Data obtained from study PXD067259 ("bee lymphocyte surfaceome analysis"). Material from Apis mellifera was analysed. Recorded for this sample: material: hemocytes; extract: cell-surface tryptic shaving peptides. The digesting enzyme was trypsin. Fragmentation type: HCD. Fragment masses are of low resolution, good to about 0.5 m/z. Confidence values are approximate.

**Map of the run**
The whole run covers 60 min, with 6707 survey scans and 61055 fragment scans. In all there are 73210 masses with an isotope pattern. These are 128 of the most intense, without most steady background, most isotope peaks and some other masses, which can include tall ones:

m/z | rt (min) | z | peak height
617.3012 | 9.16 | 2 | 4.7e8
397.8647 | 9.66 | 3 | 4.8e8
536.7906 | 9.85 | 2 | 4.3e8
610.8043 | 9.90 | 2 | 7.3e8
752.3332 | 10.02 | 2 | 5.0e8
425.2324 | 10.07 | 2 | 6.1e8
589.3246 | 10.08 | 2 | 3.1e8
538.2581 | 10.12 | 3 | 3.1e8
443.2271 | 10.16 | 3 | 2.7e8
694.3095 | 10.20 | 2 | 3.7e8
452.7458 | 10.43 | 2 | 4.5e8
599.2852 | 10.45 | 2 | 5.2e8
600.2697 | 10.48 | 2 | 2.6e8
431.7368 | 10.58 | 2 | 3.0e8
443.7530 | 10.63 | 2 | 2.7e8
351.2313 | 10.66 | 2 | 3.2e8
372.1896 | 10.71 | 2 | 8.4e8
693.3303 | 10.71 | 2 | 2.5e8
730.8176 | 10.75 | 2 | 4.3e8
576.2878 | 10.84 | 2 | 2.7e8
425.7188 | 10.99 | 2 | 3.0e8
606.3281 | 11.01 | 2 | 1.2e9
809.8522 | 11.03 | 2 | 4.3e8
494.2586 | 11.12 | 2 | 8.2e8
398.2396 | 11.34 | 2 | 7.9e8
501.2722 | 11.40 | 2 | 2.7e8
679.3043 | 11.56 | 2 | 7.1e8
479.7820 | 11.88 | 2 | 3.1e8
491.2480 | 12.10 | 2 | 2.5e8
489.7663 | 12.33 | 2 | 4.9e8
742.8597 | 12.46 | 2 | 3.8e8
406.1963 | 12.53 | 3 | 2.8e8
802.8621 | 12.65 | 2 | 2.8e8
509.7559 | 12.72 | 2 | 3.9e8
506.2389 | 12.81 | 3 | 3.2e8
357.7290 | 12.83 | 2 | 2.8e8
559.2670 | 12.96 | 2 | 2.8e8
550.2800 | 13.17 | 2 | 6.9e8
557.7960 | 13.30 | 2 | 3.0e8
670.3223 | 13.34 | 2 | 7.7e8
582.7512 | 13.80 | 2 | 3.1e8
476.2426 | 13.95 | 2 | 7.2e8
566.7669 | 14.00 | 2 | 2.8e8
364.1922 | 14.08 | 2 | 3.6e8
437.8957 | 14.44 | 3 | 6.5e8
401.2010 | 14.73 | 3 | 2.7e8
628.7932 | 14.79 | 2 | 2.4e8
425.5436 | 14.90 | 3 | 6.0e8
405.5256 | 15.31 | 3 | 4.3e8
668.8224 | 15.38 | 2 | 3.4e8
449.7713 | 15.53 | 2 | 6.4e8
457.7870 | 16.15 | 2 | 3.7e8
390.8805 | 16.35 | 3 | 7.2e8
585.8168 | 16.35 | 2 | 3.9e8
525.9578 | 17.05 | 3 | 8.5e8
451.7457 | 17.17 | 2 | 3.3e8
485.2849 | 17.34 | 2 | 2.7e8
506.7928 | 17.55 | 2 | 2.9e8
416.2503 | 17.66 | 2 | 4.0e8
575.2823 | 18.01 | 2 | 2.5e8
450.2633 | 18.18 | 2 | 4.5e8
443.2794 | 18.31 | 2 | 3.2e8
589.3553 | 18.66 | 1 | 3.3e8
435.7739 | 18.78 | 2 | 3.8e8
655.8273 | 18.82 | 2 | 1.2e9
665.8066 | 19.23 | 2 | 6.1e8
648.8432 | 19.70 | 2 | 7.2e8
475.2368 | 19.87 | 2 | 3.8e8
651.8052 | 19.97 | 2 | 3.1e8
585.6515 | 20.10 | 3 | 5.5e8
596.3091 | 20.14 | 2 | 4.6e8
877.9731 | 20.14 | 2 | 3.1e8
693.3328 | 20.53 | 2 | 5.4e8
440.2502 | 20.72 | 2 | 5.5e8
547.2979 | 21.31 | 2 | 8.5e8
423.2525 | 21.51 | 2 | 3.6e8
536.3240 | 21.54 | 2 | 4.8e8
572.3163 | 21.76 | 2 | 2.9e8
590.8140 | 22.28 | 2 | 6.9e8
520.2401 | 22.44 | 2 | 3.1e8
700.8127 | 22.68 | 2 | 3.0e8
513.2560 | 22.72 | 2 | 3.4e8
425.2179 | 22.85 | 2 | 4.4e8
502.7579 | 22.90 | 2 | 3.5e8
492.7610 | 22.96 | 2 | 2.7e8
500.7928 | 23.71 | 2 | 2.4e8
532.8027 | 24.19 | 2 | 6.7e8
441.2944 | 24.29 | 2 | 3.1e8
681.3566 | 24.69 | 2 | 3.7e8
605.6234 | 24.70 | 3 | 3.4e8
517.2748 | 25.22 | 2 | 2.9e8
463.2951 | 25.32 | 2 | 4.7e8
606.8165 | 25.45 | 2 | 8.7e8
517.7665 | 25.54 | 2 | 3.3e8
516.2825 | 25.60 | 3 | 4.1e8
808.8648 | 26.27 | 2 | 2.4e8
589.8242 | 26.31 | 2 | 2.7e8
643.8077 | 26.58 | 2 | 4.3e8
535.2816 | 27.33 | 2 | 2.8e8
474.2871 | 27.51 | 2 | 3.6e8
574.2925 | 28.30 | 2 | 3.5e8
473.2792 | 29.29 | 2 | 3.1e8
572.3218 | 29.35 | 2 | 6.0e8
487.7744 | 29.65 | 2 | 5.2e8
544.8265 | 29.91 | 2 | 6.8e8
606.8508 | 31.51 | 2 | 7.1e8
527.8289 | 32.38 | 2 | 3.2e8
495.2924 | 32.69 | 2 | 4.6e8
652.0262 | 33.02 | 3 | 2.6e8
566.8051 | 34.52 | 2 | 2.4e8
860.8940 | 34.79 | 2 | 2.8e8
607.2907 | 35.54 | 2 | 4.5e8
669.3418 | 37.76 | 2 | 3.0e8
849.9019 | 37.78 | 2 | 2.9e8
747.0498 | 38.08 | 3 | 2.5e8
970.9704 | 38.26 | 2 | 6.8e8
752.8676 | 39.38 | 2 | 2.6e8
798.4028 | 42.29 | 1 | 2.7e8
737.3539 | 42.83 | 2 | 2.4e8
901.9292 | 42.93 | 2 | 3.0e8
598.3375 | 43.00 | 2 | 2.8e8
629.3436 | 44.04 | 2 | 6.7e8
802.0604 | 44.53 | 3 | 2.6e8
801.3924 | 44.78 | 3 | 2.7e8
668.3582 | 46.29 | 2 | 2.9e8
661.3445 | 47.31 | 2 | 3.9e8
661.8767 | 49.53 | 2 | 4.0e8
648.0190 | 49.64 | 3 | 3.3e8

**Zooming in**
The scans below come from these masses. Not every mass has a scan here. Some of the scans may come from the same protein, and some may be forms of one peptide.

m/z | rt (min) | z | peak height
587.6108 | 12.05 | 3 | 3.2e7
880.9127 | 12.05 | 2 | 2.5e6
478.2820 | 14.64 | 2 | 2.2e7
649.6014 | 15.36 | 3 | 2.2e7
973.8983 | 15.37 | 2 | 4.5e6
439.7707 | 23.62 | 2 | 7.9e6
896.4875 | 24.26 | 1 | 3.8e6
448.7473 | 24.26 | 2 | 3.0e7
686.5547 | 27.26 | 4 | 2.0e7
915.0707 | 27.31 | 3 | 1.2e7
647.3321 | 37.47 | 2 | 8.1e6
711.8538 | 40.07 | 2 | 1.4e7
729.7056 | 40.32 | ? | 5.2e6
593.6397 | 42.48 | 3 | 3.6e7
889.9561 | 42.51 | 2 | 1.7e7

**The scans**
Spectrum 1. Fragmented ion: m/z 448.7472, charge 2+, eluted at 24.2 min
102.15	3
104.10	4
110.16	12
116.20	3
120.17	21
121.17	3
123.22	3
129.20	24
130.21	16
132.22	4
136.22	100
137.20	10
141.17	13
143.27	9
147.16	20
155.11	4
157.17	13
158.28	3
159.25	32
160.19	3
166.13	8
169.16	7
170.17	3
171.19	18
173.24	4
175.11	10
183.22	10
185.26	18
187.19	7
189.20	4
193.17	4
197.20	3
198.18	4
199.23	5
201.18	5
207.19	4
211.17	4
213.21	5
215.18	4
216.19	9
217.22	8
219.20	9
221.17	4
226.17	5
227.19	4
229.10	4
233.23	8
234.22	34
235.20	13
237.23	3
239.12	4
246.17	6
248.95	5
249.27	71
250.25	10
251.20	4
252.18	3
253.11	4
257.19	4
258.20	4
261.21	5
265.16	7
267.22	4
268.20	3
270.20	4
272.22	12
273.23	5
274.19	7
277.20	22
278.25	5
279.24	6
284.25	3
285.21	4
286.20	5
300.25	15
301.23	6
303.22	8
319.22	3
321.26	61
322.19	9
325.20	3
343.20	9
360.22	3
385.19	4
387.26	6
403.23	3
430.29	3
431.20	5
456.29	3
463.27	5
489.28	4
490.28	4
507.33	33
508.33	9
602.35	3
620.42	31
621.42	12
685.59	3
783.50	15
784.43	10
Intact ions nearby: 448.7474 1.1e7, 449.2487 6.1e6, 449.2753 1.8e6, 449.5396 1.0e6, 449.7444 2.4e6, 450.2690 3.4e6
Possible peptides:
  IYLWSSK | 99%
Matched peaks: 129.20 (y1-H2O+); 136.22 (Y immonium); 147.16 (y1+); 159.25 (W immonium); 216.19 (y2-H2O+); 234.22 (y2+); 249.27 (a2+); 277.20 (b2+); 303.22 (y3-H2O+); 321.26 (y3+); 489.28 (y4-H2O+); 490.28 (y4-NH3+); 507.33 (y4+); 508.33 (y4+ isotope); 602.35 (y5-H2O+); 620.42 (y5+); 621.42 (y5+ isotope); 783.50 (y6+)

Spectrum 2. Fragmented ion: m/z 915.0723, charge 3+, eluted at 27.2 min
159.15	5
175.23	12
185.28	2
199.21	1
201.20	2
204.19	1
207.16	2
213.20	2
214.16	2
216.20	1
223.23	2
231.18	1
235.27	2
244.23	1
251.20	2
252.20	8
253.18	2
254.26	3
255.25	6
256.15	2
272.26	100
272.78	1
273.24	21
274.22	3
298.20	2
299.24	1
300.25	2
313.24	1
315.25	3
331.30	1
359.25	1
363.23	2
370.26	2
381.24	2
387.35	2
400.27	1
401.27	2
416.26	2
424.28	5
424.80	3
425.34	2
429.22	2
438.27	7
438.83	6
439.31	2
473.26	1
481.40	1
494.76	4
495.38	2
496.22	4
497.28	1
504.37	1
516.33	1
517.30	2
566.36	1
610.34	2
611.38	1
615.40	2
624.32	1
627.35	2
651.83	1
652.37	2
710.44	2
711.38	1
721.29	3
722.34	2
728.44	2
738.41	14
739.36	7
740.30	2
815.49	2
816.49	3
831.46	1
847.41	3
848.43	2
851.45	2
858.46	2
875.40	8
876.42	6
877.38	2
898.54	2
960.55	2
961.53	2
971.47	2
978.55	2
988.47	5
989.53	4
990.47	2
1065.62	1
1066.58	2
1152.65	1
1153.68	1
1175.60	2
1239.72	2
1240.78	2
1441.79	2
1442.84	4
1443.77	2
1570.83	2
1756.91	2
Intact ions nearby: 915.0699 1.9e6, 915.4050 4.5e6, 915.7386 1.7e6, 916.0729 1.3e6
Possible peptides:
  HNEDNQHIWQSDSSSYSIVEDPR | 99%
Matched peaks: 159.15 (W immonium); 175.23 (y1+); 252.20 (b2+); 254.26 (y2-H2O+); 255.25 (y2-NH3+); 272.26 (y2+); 363.23 (b3-H2O+); 438.27 (b7++); 494.76 (b8++); 496.22 (b4+); 497.28 (b4+ isotope); 610.34 (b5+); 615.40 (y5+); 738.41 (b6+); 739.36 (b6+ isotope); 815.49 (y7+); 847.41 (a7+); 875.40 (b7+); 876.42 (b7+ isotope); 988.47 (b8+); 1441.79 (y13+)

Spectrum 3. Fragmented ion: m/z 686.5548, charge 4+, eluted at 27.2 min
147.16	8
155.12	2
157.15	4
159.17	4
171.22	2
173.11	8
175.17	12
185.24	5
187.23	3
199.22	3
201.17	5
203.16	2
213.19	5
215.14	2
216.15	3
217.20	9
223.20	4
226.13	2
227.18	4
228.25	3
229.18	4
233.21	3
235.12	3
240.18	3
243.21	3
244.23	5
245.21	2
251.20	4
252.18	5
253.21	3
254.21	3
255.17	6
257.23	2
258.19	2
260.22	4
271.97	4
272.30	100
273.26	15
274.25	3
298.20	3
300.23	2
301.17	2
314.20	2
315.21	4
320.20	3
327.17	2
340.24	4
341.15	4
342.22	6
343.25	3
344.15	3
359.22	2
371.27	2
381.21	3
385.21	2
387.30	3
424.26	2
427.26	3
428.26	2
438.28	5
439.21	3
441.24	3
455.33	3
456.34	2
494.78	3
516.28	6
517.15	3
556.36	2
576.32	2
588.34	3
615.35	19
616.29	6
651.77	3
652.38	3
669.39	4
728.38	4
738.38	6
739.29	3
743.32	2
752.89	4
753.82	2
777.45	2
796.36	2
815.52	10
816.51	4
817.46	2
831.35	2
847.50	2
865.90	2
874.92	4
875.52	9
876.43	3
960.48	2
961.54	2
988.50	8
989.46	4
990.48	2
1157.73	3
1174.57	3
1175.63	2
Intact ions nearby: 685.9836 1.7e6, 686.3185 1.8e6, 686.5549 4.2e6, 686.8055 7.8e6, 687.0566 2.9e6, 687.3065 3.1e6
The same neutral mass as scan 2, in a different charge state and at about the same time. Shared peaks include that scan's b2+, b6+, b7+, b8+, y1+, y2+, y5+ and y7+.
Possible peptides:
  HNEDNQHIWQSDSSSYSIVEDPR | 99%
Matched peaks: 159.17 (W immonium); 175.17 (y1+); 235.12 (b2-NH3+); 252.18 (b2+); 272.30 (y2+); 381.21 (b3+); 387.30 (y3+); 516.28 (y4+); 615.35 (y5+); 616.29 (y5+ isotope); 728.38 (y6+); 738.38 (b6+); 739.29 (b6+ isotope); 815.52 (y7+); 816.51 (y7+ isotope); 875.52 (b7+); 876.43 (b7+ isotope); 988.50 (b8+); 989.46 (b8+ isotope); 1174.57 (b9+); 1175.63 (b9+ isotope)

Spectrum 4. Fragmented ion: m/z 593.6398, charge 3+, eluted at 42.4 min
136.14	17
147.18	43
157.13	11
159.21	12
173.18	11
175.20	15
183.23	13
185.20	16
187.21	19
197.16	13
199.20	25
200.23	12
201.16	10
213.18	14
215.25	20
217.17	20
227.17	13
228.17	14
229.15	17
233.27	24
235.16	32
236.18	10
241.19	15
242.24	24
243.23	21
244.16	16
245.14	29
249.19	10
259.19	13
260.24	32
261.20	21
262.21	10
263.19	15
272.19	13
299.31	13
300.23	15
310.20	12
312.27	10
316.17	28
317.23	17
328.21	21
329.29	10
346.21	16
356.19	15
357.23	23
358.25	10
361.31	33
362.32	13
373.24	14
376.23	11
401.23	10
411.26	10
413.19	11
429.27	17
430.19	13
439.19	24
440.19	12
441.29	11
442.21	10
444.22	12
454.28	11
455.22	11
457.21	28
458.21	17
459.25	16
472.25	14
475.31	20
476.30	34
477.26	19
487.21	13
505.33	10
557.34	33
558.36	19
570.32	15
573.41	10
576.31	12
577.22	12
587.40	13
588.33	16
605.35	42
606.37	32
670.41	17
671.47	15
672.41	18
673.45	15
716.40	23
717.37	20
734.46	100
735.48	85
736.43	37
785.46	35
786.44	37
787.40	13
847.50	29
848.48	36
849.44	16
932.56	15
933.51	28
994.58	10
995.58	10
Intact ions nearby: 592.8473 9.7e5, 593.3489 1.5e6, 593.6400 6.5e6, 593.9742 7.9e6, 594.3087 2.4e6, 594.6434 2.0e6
Possible peptides:
  LKDEALDFLEEDTIK | 99%
Matched peaks: 147.18 (y1+); 242.24 (b2+); 260.24 (y2+); 357.23 (b3+); 361.31 (y3+); 476.30 (y4+); 557.34 (b5+); 605.35 (y5+); 670.41 (b6+); 716.40 (y6-H2O+); 734.46 (y6+); 785.46 (b7+); 847.50 (y7+); 932.56 (b8+); 994.58 (y8+)

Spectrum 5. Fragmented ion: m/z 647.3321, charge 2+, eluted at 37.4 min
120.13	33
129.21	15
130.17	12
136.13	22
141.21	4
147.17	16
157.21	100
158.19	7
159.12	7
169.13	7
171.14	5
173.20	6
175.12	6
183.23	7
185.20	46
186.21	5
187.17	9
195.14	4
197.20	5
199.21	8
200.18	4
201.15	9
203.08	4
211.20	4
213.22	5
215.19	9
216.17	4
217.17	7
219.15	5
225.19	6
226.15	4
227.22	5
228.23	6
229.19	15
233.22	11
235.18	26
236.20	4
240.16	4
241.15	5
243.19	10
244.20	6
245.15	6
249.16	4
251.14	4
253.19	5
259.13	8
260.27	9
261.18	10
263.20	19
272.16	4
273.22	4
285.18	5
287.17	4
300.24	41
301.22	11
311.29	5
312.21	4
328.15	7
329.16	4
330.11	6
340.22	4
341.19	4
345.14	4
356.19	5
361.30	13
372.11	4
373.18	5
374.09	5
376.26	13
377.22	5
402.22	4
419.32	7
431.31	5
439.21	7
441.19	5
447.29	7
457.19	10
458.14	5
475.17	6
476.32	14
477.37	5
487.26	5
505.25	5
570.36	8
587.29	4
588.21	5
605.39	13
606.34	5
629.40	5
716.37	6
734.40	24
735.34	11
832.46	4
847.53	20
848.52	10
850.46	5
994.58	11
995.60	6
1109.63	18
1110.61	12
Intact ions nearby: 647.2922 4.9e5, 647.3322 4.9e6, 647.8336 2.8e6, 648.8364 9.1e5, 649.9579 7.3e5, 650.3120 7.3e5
Against scan 4, this peptide measures about 485.25 Da lighter. Recurring here: that scan's y1+, y2+, y3+, y4+, y5+, y6+, y7+ and y8+. Moved by the same mass: scan 4's b6+ to 185.20 (b2+ here), b7+ to 300.24 (b3+ here), b8+ to 447.29 (b4+ here).
Possible peptides:
  ALDFLEEDTIK | 99%
Matched peaks: 120.13 (F immonium); 129.21 (y1-H2O+); 147.17 (y1+); 157.21 (a2+); 185.20 (b2+); 243.19 (y2-NH3+); 260.27 (y2+); 272.16 (a3+); 300.24 (b3+); 361.30 (y3+); 419.32 (a4+); 447.29 (b4+); 476.32 (y4+); 477.37 (y4+ isotope); 587.29 (y5-H2O+); 605.39 (y5+); 606.34 (y5+ isotope); 716.37 (y6-H2O+); 734.40 (y6+); 735.34 (y6+ isotope); 847.53 (y7+); 848.52 (y7+ isotope); 994.58 (y8+); 995.60 (y8+ isotope); 1109.63 (y9+); 1110.61 (y9+ isotope)

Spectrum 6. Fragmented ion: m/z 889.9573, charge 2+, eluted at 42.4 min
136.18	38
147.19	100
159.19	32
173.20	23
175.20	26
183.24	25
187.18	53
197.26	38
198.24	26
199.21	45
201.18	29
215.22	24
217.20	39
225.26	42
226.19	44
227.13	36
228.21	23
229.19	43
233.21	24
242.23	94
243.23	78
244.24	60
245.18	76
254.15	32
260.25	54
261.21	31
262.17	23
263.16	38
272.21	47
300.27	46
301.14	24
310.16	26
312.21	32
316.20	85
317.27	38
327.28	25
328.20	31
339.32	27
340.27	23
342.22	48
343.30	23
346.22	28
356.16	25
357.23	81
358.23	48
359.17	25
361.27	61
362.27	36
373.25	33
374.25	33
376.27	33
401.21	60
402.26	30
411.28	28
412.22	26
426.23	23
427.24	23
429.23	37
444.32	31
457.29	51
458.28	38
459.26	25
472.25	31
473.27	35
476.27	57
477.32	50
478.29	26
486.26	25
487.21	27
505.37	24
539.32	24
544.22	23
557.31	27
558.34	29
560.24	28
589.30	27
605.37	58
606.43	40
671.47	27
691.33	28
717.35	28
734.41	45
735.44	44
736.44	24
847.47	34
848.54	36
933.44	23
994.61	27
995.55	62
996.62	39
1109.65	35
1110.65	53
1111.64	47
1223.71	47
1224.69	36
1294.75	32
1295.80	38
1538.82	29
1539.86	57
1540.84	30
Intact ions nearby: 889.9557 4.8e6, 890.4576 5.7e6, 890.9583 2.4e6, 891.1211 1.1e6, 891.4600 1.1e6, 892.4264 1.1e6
The same neutral mass as scan 4, in a different charge state and at about the same time. Shared peaks include scan 4's y1+, y2+, y3+, y4+, y5+, y6+, y7+ and y8+.
Possible peptides:
  LKDEALDFLEEDTIK | 99%
Matched peaks: 147.19 (y1+); 242.23 (b2+); 260.25 (y2+); 339.32 (b3-H2O+); 357.23 (b3+); 361.27 (y3+); 476.27 (y4+); 486.26 (b4+); 539.32 (b5-H2O+); 557.31 (b5+); 605.37 (y5+); 717.35 (y6-NH3+); 734.41 (y6+); 847.47 (y7+); 994.61 (y8+); 1109.65 (y9+)

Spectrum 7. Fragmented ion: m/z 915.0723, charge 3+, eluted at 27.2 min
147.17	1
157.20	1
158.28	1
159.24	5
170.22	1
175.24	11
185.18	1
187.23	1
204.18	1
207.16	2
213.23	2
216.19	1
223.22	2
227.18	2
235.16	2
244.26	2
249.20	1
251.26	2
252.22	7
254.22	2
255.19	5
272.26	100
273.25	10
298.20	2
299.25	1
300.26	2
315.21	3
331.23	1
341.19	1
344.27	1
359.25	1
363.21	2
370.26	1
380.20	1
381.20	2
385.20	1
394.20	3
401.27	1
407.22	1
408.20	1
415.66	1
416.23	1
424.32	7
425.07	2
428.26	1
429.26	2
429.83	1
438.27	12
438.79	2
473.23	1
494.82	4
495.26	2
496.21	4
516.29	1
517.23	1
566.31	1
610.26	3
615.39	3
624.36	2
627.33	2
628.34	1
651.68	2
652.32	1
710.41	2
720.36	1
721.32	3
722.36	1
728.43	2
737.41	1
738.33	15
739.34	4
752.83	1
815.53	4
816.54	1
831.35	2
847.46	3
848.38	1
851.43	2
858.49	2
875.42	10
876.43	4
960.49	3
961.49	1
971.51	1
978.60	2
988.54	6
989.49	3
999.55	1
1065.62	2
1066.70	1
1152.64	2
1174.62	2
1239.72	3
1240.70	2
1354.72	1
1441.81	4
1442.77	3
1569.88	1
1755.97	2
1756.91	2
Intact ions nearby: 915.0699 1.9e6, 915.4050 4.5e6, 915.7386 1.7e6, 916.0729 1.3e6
The same precursor as scan 2 and at about the same time. Shared peaks include scan 2's b7++, b8+, b8++, y1+, y2+, y5+, y7+ and y13+.
Possible peptides:
  HNEDNQHIWQSDSSSYSIVEDPR | 99%
Matched peaks: 159.24 (W immonium); 175.24 (y1+); 235.16 (b2-NH3+); 252.22 (b2+); 254.22 (y2-H2O+); 255.19 (y2-NH3+); 272.26 (y2+); 438.27 (b7++); 494.82 (b8++); 496.21 (b4+); 610.26 (b5+); 615.39 (y5+); 738.33 (b6+); 739.34 (b6+ isotope); 815.53 (y7+); 816.54 (y7+ isotope); 847.46 (a7+); 858.49 (b7-NH3+); 875.42 (b7+); 876.43 (b7+ isotope); 988.54 (b8+); 989.49 (b8+ isotope); 1239.72 (y11+); 1240.70 (y11+ isotope); 1441.81 (y13+); 1442.77 (y13+ isotope); 1755.97 (y15+); 1756.91 (y15+ isotope)

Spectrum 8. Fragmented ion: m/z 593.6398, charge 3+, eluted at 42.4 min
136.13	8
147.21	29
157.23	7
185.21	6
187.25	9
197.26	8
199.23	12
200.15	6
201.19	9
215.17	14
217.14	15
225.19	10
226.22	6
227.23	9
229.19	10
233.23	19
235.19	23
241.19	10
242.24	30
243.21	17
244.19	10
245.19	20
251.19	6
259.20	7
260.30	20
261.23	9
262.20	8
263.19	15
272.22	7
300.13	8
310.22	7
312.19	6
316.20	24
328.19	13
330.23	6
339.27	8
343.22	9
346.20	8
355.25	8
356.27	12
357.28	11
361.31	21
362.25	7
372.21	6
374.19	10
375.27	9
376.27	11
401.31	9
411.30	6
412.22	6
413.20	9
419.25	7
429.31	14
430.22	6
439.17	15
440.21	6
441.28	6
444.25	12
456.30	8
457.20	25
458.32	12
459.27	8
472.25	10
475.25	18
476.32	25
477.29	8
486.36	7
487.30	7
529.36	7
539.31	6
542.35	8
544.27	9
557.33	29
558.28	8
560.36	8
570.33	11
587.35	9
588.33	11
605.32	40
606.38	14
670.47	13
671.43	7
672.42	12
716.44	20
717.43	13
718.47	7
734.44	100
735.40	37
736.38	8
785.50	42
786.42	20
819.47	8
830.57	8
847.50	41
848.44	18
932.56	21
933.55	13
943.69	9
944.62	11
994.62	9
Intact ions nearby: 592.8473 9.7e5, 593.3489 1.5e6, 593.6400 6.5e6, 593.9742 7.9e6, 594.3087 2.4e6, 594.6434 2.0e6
Same precursor as scan 4 and at about the same time. The peaks in common include scan 4's y1+, y2+, y3+, y4+, y5+, y6+, y7+ and y8+.
Possible peptides:
  LKDEALDFLEEDTIK | 99%
Matched peaks: 147.21 (y1+); 225.19 (b2-NH3+); 242.24 (b2+); 260.30 (y2+); 339.27 (b3-H2O+); 361.31 (y3+); 362.25 (y3+ isotope); 476.32 (y4+); 477.29 (y4+ isotope); 486.36 (b4+); 529.36 (a5+); 539.31 (b5-H2O+); 557.33 (b5+); 558.28 (b5+ isotope); 587.35 (y5-H2O+); 605.32 (y5+); 606.38 (y5+ isotope); 670.47 (b6+); 671.43 (b6+ isotope); 716.44 (y6-H2O+); 734.44 (y6+); 735.40 (y6+ isotope); 785.50 (b7+); 786.42 (b7+ isotope); 847.50 (y7+); 848.44 (y7+ isotope); 932.56 (b8+); 933.55 (b8+ isotope); 994.62 (y8+)

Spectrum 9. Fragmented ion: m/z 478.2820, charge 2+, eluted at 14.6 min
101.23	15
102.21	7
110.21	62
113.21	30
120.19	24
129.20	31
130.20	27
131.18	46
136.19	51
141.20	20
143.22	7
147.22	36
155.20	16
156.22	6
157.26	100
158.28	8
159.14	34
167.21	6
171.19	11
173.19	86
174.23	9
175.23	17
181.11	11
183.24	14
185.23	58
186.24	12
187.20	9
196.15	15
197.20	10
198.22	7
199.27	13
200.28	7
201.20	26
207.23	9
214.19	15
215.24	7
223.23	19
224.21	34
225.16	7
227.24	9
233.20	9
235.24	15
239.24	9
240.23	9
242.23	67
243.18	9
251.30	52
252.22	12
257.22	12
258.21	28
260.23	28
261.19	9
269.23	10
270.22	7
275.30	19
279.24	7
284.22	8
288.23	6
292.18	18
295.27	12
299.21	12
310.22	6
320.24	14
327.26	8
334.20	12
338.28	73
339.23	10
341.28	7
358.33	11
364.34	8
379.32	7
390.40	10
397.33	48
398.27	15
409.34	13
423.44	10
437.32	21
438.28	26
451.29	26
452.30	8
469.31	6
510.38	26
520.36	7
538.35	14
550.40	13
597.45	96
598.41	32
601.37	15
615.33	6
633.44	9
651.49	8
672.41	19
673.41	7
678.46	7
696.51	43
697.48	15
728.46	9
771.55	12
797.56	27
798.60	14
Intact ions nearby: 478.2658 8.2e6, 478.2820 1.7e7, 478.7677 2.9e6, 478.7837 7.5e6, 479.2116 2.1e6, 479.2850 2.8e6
Possible peptides:
  GTTVSLHLK | 99%
Matched peaks: 110.21 (H immonium); 129.20 (y1-H2O+); 131.18 (a2+); 141.20 (b2-H2O+); 147.22 (y1+); 159.14 (b2+); 242.23 (y2-H2O+ or b3-H2O+); 260.23 (b3+ or y2+); 341.28 (b4-H2O+); 379.32 (y3-H2O+); 397.33 (y3+); 398.27 (y3+ isotope); 469.31 (parent-H2O++); 510.38 (y4+); 597.45 (y5+); 598.41 (y5+ isotope); 696.51 (y6+); 697.48 (y6+ isotope); 797.56 (y7+); 798.60 (y7+ isotope)

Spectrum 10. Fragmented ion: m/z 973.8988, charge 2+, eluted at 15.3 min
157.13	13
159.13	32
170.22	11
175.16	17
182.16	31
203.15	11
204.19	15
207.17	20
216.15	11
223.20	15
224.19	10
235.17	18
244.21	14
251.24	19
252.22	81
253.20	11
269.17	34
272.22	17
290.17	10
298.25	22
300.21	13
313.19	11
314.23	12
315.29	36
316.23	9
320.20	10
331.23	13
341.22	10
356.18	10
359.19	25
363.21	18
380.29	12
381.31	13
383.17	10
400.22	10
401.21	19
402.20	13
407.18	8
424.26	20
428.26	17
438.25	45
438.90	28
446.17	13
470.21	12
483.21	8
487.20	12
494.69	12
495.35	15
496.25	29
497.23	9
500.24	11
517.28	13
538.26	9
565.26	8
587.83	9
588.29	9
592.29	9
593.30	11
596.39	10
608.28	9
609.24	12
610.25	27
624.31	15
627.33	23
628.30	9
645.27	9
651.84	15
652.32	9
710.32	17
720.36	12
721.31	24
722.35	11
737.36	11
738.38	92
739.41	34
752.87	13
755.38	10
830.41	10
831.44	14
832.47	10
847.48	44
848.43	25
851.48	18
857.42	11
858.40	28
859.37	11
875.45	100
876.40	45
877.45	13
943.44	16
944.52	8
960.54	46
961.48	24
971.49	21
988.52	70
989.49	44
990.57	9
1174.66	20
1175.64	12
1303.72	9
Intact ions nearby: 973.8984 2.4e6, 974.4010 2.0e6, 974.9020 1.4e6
Against scan 3, this peptide measures about 796.41 Da lighter. Recurring here: scan 3's b2+, b3+, b6+, b7+, b8+ and b9+.
Possible peptides:
  HNEDNQHIWQSDSSSY | 99%
Matched peaks: 159.13 (W immonium); 182.16 (y1+); 235.17 (b2-NH3+); 252.22 (b2+); 269.17 (y2+); 356.18 (y3+); 363.21 (b3-H2O+); 381.31 (b3+); 496.25 (b4+); 497.23 (b4+ isotope); 592.29 (b5-H2O+); 593.30 (b5-NH3+); 610.25 (b5+); 627.33 (y6-H2O+); 628.30 (y6-H2O+ isotope); 645.27 (y6+); 710.32 (a6+); 720.36 (b6-H2O+); 721.31 (b6-NH3+); 722.35 (b6-NH3+ isotope); 738.38 (b6+); 739.41 (b6+ isotope); 755.38 (y7-H2O+); 857.42 (b7-H2O+); 858.40 (b7-NH3+); 859.37 (b7-NH3+ isotope); 875.45 (b7+); 876.40 (b7+ isotope); 971.49 (b8-NH3+); 988.52 (b8+); 989.49 (b8+ isotope); 1174.66 (b9+); 1175.64 (b9+ isotope)

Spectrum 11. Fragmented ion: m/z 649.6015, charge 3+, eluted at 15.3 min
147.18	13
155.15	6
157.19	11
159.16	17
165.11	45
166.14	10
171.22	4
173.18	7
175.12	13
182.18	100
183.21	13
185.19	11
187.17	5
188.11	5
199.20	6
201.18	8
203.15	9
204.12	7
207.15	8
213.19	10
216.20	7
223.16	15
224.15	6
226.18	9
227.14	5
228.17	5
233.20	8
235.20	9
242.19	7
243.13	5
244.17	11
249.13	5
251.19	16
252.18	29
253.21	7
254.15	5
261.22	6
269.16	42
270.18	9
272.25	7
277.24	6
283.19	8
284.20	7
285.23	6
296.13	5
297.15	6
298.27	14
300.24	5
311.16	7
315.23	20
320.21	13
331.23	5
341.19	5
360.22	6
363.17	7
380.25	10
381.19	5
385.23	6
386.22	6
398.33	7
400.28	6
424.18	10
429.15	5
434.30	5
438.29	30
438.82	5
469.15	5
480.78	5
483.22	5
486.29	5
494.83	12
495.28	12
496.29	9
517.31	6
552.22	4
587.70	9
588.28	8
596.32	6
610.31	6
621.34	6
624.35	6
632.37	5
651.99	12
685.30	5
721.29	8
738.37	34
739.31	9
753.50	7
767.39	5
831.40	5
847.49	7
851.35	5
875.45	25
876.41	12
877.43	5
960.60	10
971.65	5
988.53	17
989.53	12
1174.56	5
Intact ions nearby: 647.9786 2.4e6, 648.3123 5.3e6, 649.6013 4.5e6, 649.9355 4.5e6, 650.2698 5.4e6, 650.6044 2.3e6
The same neutral mass as scan 10, in a different charge state and at about the same time. The peaks in common include scan 10's b2+, b5+, b6+, b7+, b8+, b9+, y1+ and y2+.
Possible peptides:
  HNEDNQHIWQSDSSSY | 99%
Matched peaks: 159.16 (W immonium); 165.11 (y1-NH3+); 182.18 (y1+); 235.20 (b2-NH3+); 251.19 (y2-H2O+); 252.18 (b2+); 269.16 (y2+); 438.29 (b7++); 494.83 (b8++); 587.70 (b9++); 610.31 (b5+); 651.99 (b10++); 721.29 (b6-NH3+); 738.37 (b6+); 739.31 (b6+ isotope); 875.45 (b7+); 876.41 (b7+ isotope); 988.53 (b8+); 989.53 (b8+ isotope); 1174.56 (b9+)

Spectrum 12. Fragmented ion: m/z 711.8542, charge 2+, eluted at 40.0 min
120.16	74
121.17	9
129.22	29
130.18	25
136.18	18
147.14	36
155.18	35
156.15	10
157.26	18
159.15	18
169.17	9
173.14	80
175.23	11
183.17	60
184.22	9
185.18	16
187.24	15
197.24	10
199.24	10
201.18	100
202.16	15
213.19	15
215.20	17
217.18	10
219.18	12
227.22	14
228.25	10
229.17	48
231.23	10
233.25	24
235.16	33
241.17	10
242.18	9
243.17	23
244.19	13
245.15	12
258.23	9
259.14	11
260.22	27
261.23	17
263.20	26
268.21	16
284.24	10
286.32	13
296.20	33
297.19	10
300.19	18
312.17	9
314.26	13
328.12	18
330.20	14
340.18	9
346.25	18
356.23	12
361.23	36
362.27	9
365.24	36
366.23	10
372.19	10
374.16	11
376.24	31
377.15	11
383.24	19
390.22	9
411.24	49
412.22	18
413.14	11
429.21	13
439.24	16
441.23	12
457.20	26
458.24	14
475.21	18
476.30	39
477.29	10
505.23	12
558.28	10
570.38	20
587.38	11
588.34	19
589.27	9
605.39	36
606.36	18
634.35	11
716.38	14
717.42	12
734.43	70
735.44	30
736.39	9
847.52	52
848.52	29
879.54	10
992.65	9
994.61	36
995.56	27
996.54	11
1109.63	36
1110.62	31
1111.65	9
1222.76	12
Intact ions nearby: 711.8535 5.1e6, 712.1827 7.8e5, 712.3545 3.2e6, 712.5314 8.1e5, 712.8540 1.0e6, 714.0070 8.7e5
Relative to scan 5, this peptide measures about 129.04 Da heavier. Recurring here: scan 5's y2+, y3+, y4+, y5+, y6+, y7+, y8+ and y9+. Shifted by that mass: scan 5's b2+ to 314.26 (b3+ here), b3+ to 429.21 (b4+ here).
Possible peptides:
  EALDFLEEDTIK | 99%
Matched peaks: 120.16 (F immonium); 147.14 (y1+); 173.14 (a2+); 183.17 (b2-H2O+); 201.18 (b2+); 260.22 (y2+); 286.32 (a3+); 296.20 (b3-H2O+); 314.26 (b3+); 361.23 (y3+); 362.27 (y3+ isotope); 411.24 (b4-H2O+); 412.22 (b4-H2O+ isotope); 429.21 (b4+); 476.30 (y4+); 477.29 (y4+ isotope); 558.28 (b5-H2O+); 587.38 (y5-H2O+); 588.34 (y5-NH3+); 589.27 (y5-NH3+ isotope); 605.39 (y5+); 606.36 (y5+ isotope); 716.38 (y6-H2O+); 734.43 (y6+); 735.44 (y6+ isotope); 847.52 (y7+); 848.52 (y7+ isotope); 994.61 (y8+); 995.56 (y8+ isotope); 1109.63 (y9+); 1110.62 (y9+ isotope); 1222.76 (y10+)

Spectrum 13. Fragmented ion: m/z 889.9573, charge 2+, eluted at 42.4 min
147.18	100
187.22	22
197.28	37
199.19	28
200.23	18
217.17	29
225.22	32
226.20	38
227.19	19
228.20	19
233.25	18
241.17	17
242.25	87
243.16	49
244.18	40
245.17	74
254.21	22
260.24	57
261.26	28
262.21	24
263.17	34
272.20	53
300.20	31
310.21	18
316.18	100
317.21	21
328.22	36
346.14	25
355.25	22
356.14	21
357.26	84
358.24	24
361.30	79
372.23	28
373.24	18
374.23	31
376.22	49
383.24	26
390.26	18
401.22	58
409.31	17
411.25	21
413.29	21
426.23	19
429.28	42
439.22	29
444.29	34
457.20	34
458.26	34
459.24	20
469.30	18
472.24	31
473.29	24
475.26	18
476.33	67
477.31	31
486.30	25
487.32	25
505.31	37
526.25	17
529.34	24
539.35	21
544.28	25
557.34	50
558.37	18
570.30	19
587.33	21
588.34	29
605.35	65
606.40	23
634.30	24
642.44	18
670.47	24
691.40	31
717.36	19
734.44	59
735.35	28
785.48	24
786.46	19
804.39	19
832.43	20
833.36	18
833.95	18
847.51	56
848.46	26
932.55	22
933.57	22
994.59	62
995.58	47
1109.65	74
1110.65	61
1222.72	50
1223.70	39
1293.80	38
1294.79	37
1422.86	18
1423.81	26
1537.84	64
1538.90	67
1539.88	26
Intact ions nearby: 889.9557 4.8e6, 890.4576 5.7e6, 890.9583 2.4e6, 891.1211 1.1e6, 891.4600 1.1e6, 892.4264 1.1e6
The same precursor as scan 6 and at about the same time. The peaks in common include scan 6's y2+, y3+, y4+, y5+, y6+, y7+, y8+ and y9+.
Possible peptides:
  LKDEALDFLEEDTIK | 99%
Matched peaks: 147.18 (y1+); 225.22 (b2-NH3+); 242.25 (b2+); 260.24 (y2+); 357.26 (b3+); 358.24 (b3+ isotope); 361.30 (y3+); 469.30 (b4-NH3+); 476.33 (y4+); 486.30 (b4+); 529.34 (a5+); 539.35 (b5-H2O+); 557.34 (b5+); 558.37 (b5+ isotope); 587.33 (y5-H2O+); 588.34 (y5-NH3+); 605.35 (y5+); 606.40 (y5+ isotope); 642.44 (a6+); 670.47 (b6+); 717.36 (y6-NH3+); 734.44 (y6+); 735.35 (y6+ isotope); 785.48 (b7+); 847.51 (y7+); 848.46 (y7+ isotope); 932.55 (b8+); 994.59 (y8+); 995.58 (y8+ isotope); 1109.65 (y9+); 1110.65 (y9+ isotope); 1222.72 (y10+); 1223.70 (y10+ isotope); 1293.80 (y11+); 1294.79 (y11+ isotope); 1422.86 (y12+); 1537.84 (y13+); 1538.90 (y13+ isotope)

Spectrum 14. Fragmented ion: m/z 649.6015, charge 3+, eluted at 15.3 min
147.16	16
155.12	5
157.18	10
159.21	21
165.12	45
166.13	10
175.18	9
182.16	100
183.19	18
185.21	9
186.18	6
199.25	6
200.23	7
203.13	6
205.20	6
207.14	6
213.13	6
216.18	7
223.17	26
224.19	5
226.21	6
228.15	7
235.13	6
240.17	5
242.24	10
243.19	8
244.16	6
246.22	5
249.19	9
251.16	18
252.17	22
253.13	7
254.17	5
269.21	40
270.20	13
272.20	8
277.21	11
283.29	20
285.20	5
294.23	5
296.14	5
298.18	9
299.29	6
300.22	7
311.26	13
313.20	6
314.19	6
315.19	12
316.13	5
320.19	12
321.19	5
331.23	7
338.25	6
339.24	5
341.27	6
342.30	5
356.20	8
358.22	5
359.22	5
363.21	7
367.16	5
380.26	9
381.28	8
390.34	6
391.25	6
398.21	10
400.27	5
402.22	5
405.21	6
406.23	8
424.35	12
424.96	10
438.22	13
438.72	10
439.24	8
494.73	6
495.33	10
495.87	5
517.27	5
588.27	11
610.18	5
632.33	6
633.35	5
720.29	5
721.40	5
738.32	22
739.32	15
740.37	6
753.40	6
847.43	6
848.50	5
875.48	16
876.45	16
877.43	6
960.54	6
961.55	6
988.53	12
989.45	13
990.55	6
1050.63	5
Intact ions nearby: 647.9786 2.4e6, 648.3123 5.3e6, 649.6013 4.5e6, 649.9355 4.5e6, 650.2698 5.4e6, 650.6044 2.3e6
Same precursor as scan 11 and at about the same time. Recurring here: that scan's b2+, b6+, b7+, b7++, b8+, y1+ and y2+.
Possible peptides:
  HNEDNQHIWQSDSSSY | 99%
Matched peaks: 159.21 (W immonium); 165.12 (y1-NH3+); 182.16 (y1+); 235.13 (b2-NH3+); 251.16 (y2-H2O+); 252.17 (b2+); 269.21 (y2+); 338.25 (y3-H2O+); 356.20 (y3+); 363.21 (b3-H2O+); 438.22 (b7++); 720.29 (b6-H2O+); 738.32 (b6+); 875.48 (b7+); 988.53 (b8+)

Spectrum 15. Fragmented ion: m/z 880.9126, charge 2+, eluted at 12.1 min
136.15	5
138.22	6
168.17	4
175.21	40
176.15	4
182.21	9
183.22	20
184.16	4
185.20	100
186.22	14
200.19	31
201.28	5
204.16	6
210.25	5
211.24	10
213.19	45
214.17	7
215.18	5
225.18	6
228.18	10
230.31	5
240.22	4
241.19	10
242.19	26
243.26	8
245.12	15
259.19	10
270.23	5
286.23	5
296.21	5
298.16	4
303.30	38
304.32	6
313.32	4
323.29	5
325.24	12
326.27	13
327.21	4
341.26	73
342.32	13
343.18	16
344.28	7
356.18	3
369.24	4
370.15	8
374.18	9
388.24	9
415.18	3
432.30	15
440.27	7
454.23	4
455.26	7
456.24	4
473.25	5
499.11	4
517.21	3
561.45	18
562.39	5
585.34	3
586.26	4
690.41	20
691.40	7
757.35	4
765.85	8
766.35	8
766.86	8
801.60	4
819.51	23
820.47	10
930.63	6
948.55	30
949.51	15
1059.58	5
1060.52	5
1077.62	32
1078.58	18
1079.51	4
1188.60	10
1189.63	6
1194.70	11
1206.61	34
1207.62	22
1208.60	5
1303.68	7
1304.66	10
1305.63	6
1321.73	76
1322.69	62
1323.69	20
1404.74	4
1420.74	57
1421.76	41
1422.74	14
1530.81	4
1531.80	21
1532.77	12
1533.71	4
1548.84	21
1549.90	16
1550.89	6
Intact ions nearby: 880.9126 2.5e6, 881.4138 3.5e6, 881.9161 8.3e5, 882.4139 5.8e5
Possible peptides:
  VIQVDEEEEEEEKR | 99%
Matched peaks: 175.21 (y1+); 185.20 (a2+); 213.19 (b2+); 286.23 (y2-NH3+); 303.30 (y2+); 313.32 (a3+); 323.29 (b3-H2O+); 341.26 (b3+); 432.30 (y3+); 440.27 (b4+); 561.45 (y4+); 562.39 (y4+ isotope); 690.41 (y5+); 691.40 (y5+ isotope); 819.51 (y6+); 820.47 (y6+ isotope); 930.63 (y7-H2O+); 948.55 (y7+); 949.51 (y7+ isotope); 1059.58 (y8-H2O+); 1077.62 (y8+); 1078.58 (y8+ isotope); 1188.60 (y9-H2O+); 1206.61 (y9+); 1207.62 (y9+ isotope); 1303.68 (y10-H2O+); 1304.66 (y10-NH3+); 1305.63 (y10-NH3+ isotope); 1321.73 (y10+); 1322.69 (y10+ isotope); 1420.74 (y11+); 1421.76 (y11+ isotope); 1530.81 (y12-H2O+); 1531.80 (y12-NH3+); 1532.77 (y12-NH3+ isotope); 1548.84 (y12+); 1549.90 (y12+ isotope)

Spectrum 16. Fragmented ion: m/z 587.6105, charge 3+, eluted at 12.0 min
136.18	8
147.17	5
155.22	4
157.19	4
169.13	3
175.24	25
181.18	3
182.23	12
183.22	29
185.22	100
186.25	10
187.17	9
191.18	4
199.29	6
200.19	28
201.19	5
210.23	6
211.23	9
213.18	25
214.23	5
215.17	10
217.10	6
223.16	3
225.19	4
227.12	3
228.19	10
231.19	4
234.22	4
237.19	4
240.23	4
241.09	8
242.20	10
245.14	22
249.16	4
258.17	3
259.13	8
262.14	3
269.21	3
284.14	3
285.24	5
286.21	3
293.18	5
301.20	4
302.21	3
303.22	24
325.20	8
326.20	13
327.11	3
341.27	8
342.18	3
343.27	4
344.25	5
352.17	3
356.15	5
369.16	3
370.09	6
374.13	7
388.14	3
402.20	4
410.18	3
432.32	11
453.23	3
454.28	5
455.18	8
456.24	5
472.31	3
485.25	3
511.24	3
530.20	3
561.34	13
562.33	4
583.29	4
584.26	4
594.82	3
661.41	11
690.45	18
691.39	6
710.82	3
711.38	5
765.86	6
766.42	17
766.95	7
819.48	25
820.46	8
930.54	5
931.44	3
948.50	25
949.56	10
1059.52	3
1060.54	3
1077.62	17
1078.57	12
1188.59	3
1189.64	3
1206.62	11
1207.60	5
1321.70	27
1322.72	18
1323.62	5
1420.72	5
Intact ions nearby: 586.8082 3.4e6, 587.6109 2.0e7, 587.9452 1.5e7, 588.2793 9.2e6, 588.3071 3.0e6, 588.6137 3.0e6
The same neutral mass as scan 15, in a different charge state and at about the same time. Recurring here: scan 15's y4+, y5+, y6+, y7+, y8+, y9+, y10+ and y11+.
Possible peptides:
  VIQVDEEEEEEEKR | 99%
Matched peaks: 157.19 (y1-H2O+); 175.24 (y1+); 185.22 (a2+); 213.18 (b2+); 303.22 (y2+); 341.27 (b3+); 432.32 (y3+); 561.34 (y4+); 562.33 (y4+ isotope); 661.41 (y10++); 690.45 (y5+); 691.39 (y5+ isotope); 819.48 (y6+); 820.46 (y6+ isotope); 930.54 (y7-H2O+); 948.50 (y7+); 949.56 (y7+ isotope); 1059.52 (y8-H2O+); 1077.62 (y8+); 1078.57 (y8+ isotope); 1188.59 (y9-H2O+); 1189.64 (y9-H2O+ isotope); 1206.62 (y9+); 1207.60 (y9+ isotope); 1321.70 (y10+); 1322.72 (y10+ isotope); 1420.72 (y11+)

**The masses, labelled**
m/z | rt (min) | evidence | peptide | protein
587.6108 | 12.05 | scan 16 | VIQVDEEEEEEEKR | Heat shock protein 83 (A0A7M7R608)
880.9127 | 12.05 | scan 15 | VIQVDEEEEEEEKR | Heat shock protein 83 (A0A7M7R608)
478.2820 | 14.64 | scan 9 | GTTVSLHLK | Heat shock protein 83 (A0A7M7R608)
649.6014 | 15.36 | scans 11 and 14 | HNEDNQHIWQSDSSSY | Heat shock protein 83 (A0A7M7R608)
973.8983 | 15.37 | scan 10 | HNEDNQHIWQSDSSSY | Heat shock protein 83 (A0A7M7R608)
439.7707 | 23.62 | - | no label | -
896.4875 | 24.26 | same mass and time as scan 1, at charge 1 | IYLWSSK | Heat shock protein 83 (A0A7M7R608)
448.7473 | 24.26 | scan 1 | IYLWSSK | Heat shock protein 83 (A0A7M7R608)
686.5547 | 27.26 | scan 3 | HNEDNQHIWQSDSSSYSIVEDPR | Heat shock protein 83 (A0A7M7R608)
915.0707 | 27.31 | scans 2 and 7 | HNEDNQHIWQSDSSSYSIVEDPR | Heat shock protein 83 (A0A7M7R608)
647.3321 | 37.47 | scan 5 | ALDFLEEDTIK | Heat shock protein 83 (A0A7M7R608)
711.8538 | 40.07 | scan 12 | EALDFLEEDTIK | Heat shock protein 83 (A0A7M7R608)
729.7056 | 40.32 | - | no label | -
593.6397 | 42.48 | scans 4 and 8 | LKDEALDFLEEDTIK | Heat shock protein 83 (A0A7M7R608)
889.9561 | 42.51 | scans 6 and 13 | LKDEALDFLEEDTIK | Heat shock protein 83 (A0A7M7R608)

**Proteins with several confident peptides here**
- Scans 1, 2, 3, 4, 5, 6, 7, 8, 9, 10, 11, 12, 13, 14, 15 and 16: 8 peptides of Heat shock protein 83 (412150, A0A7M7R608). These scans cover residues 214-236, 243-264 and 278-298 of its 798 residues.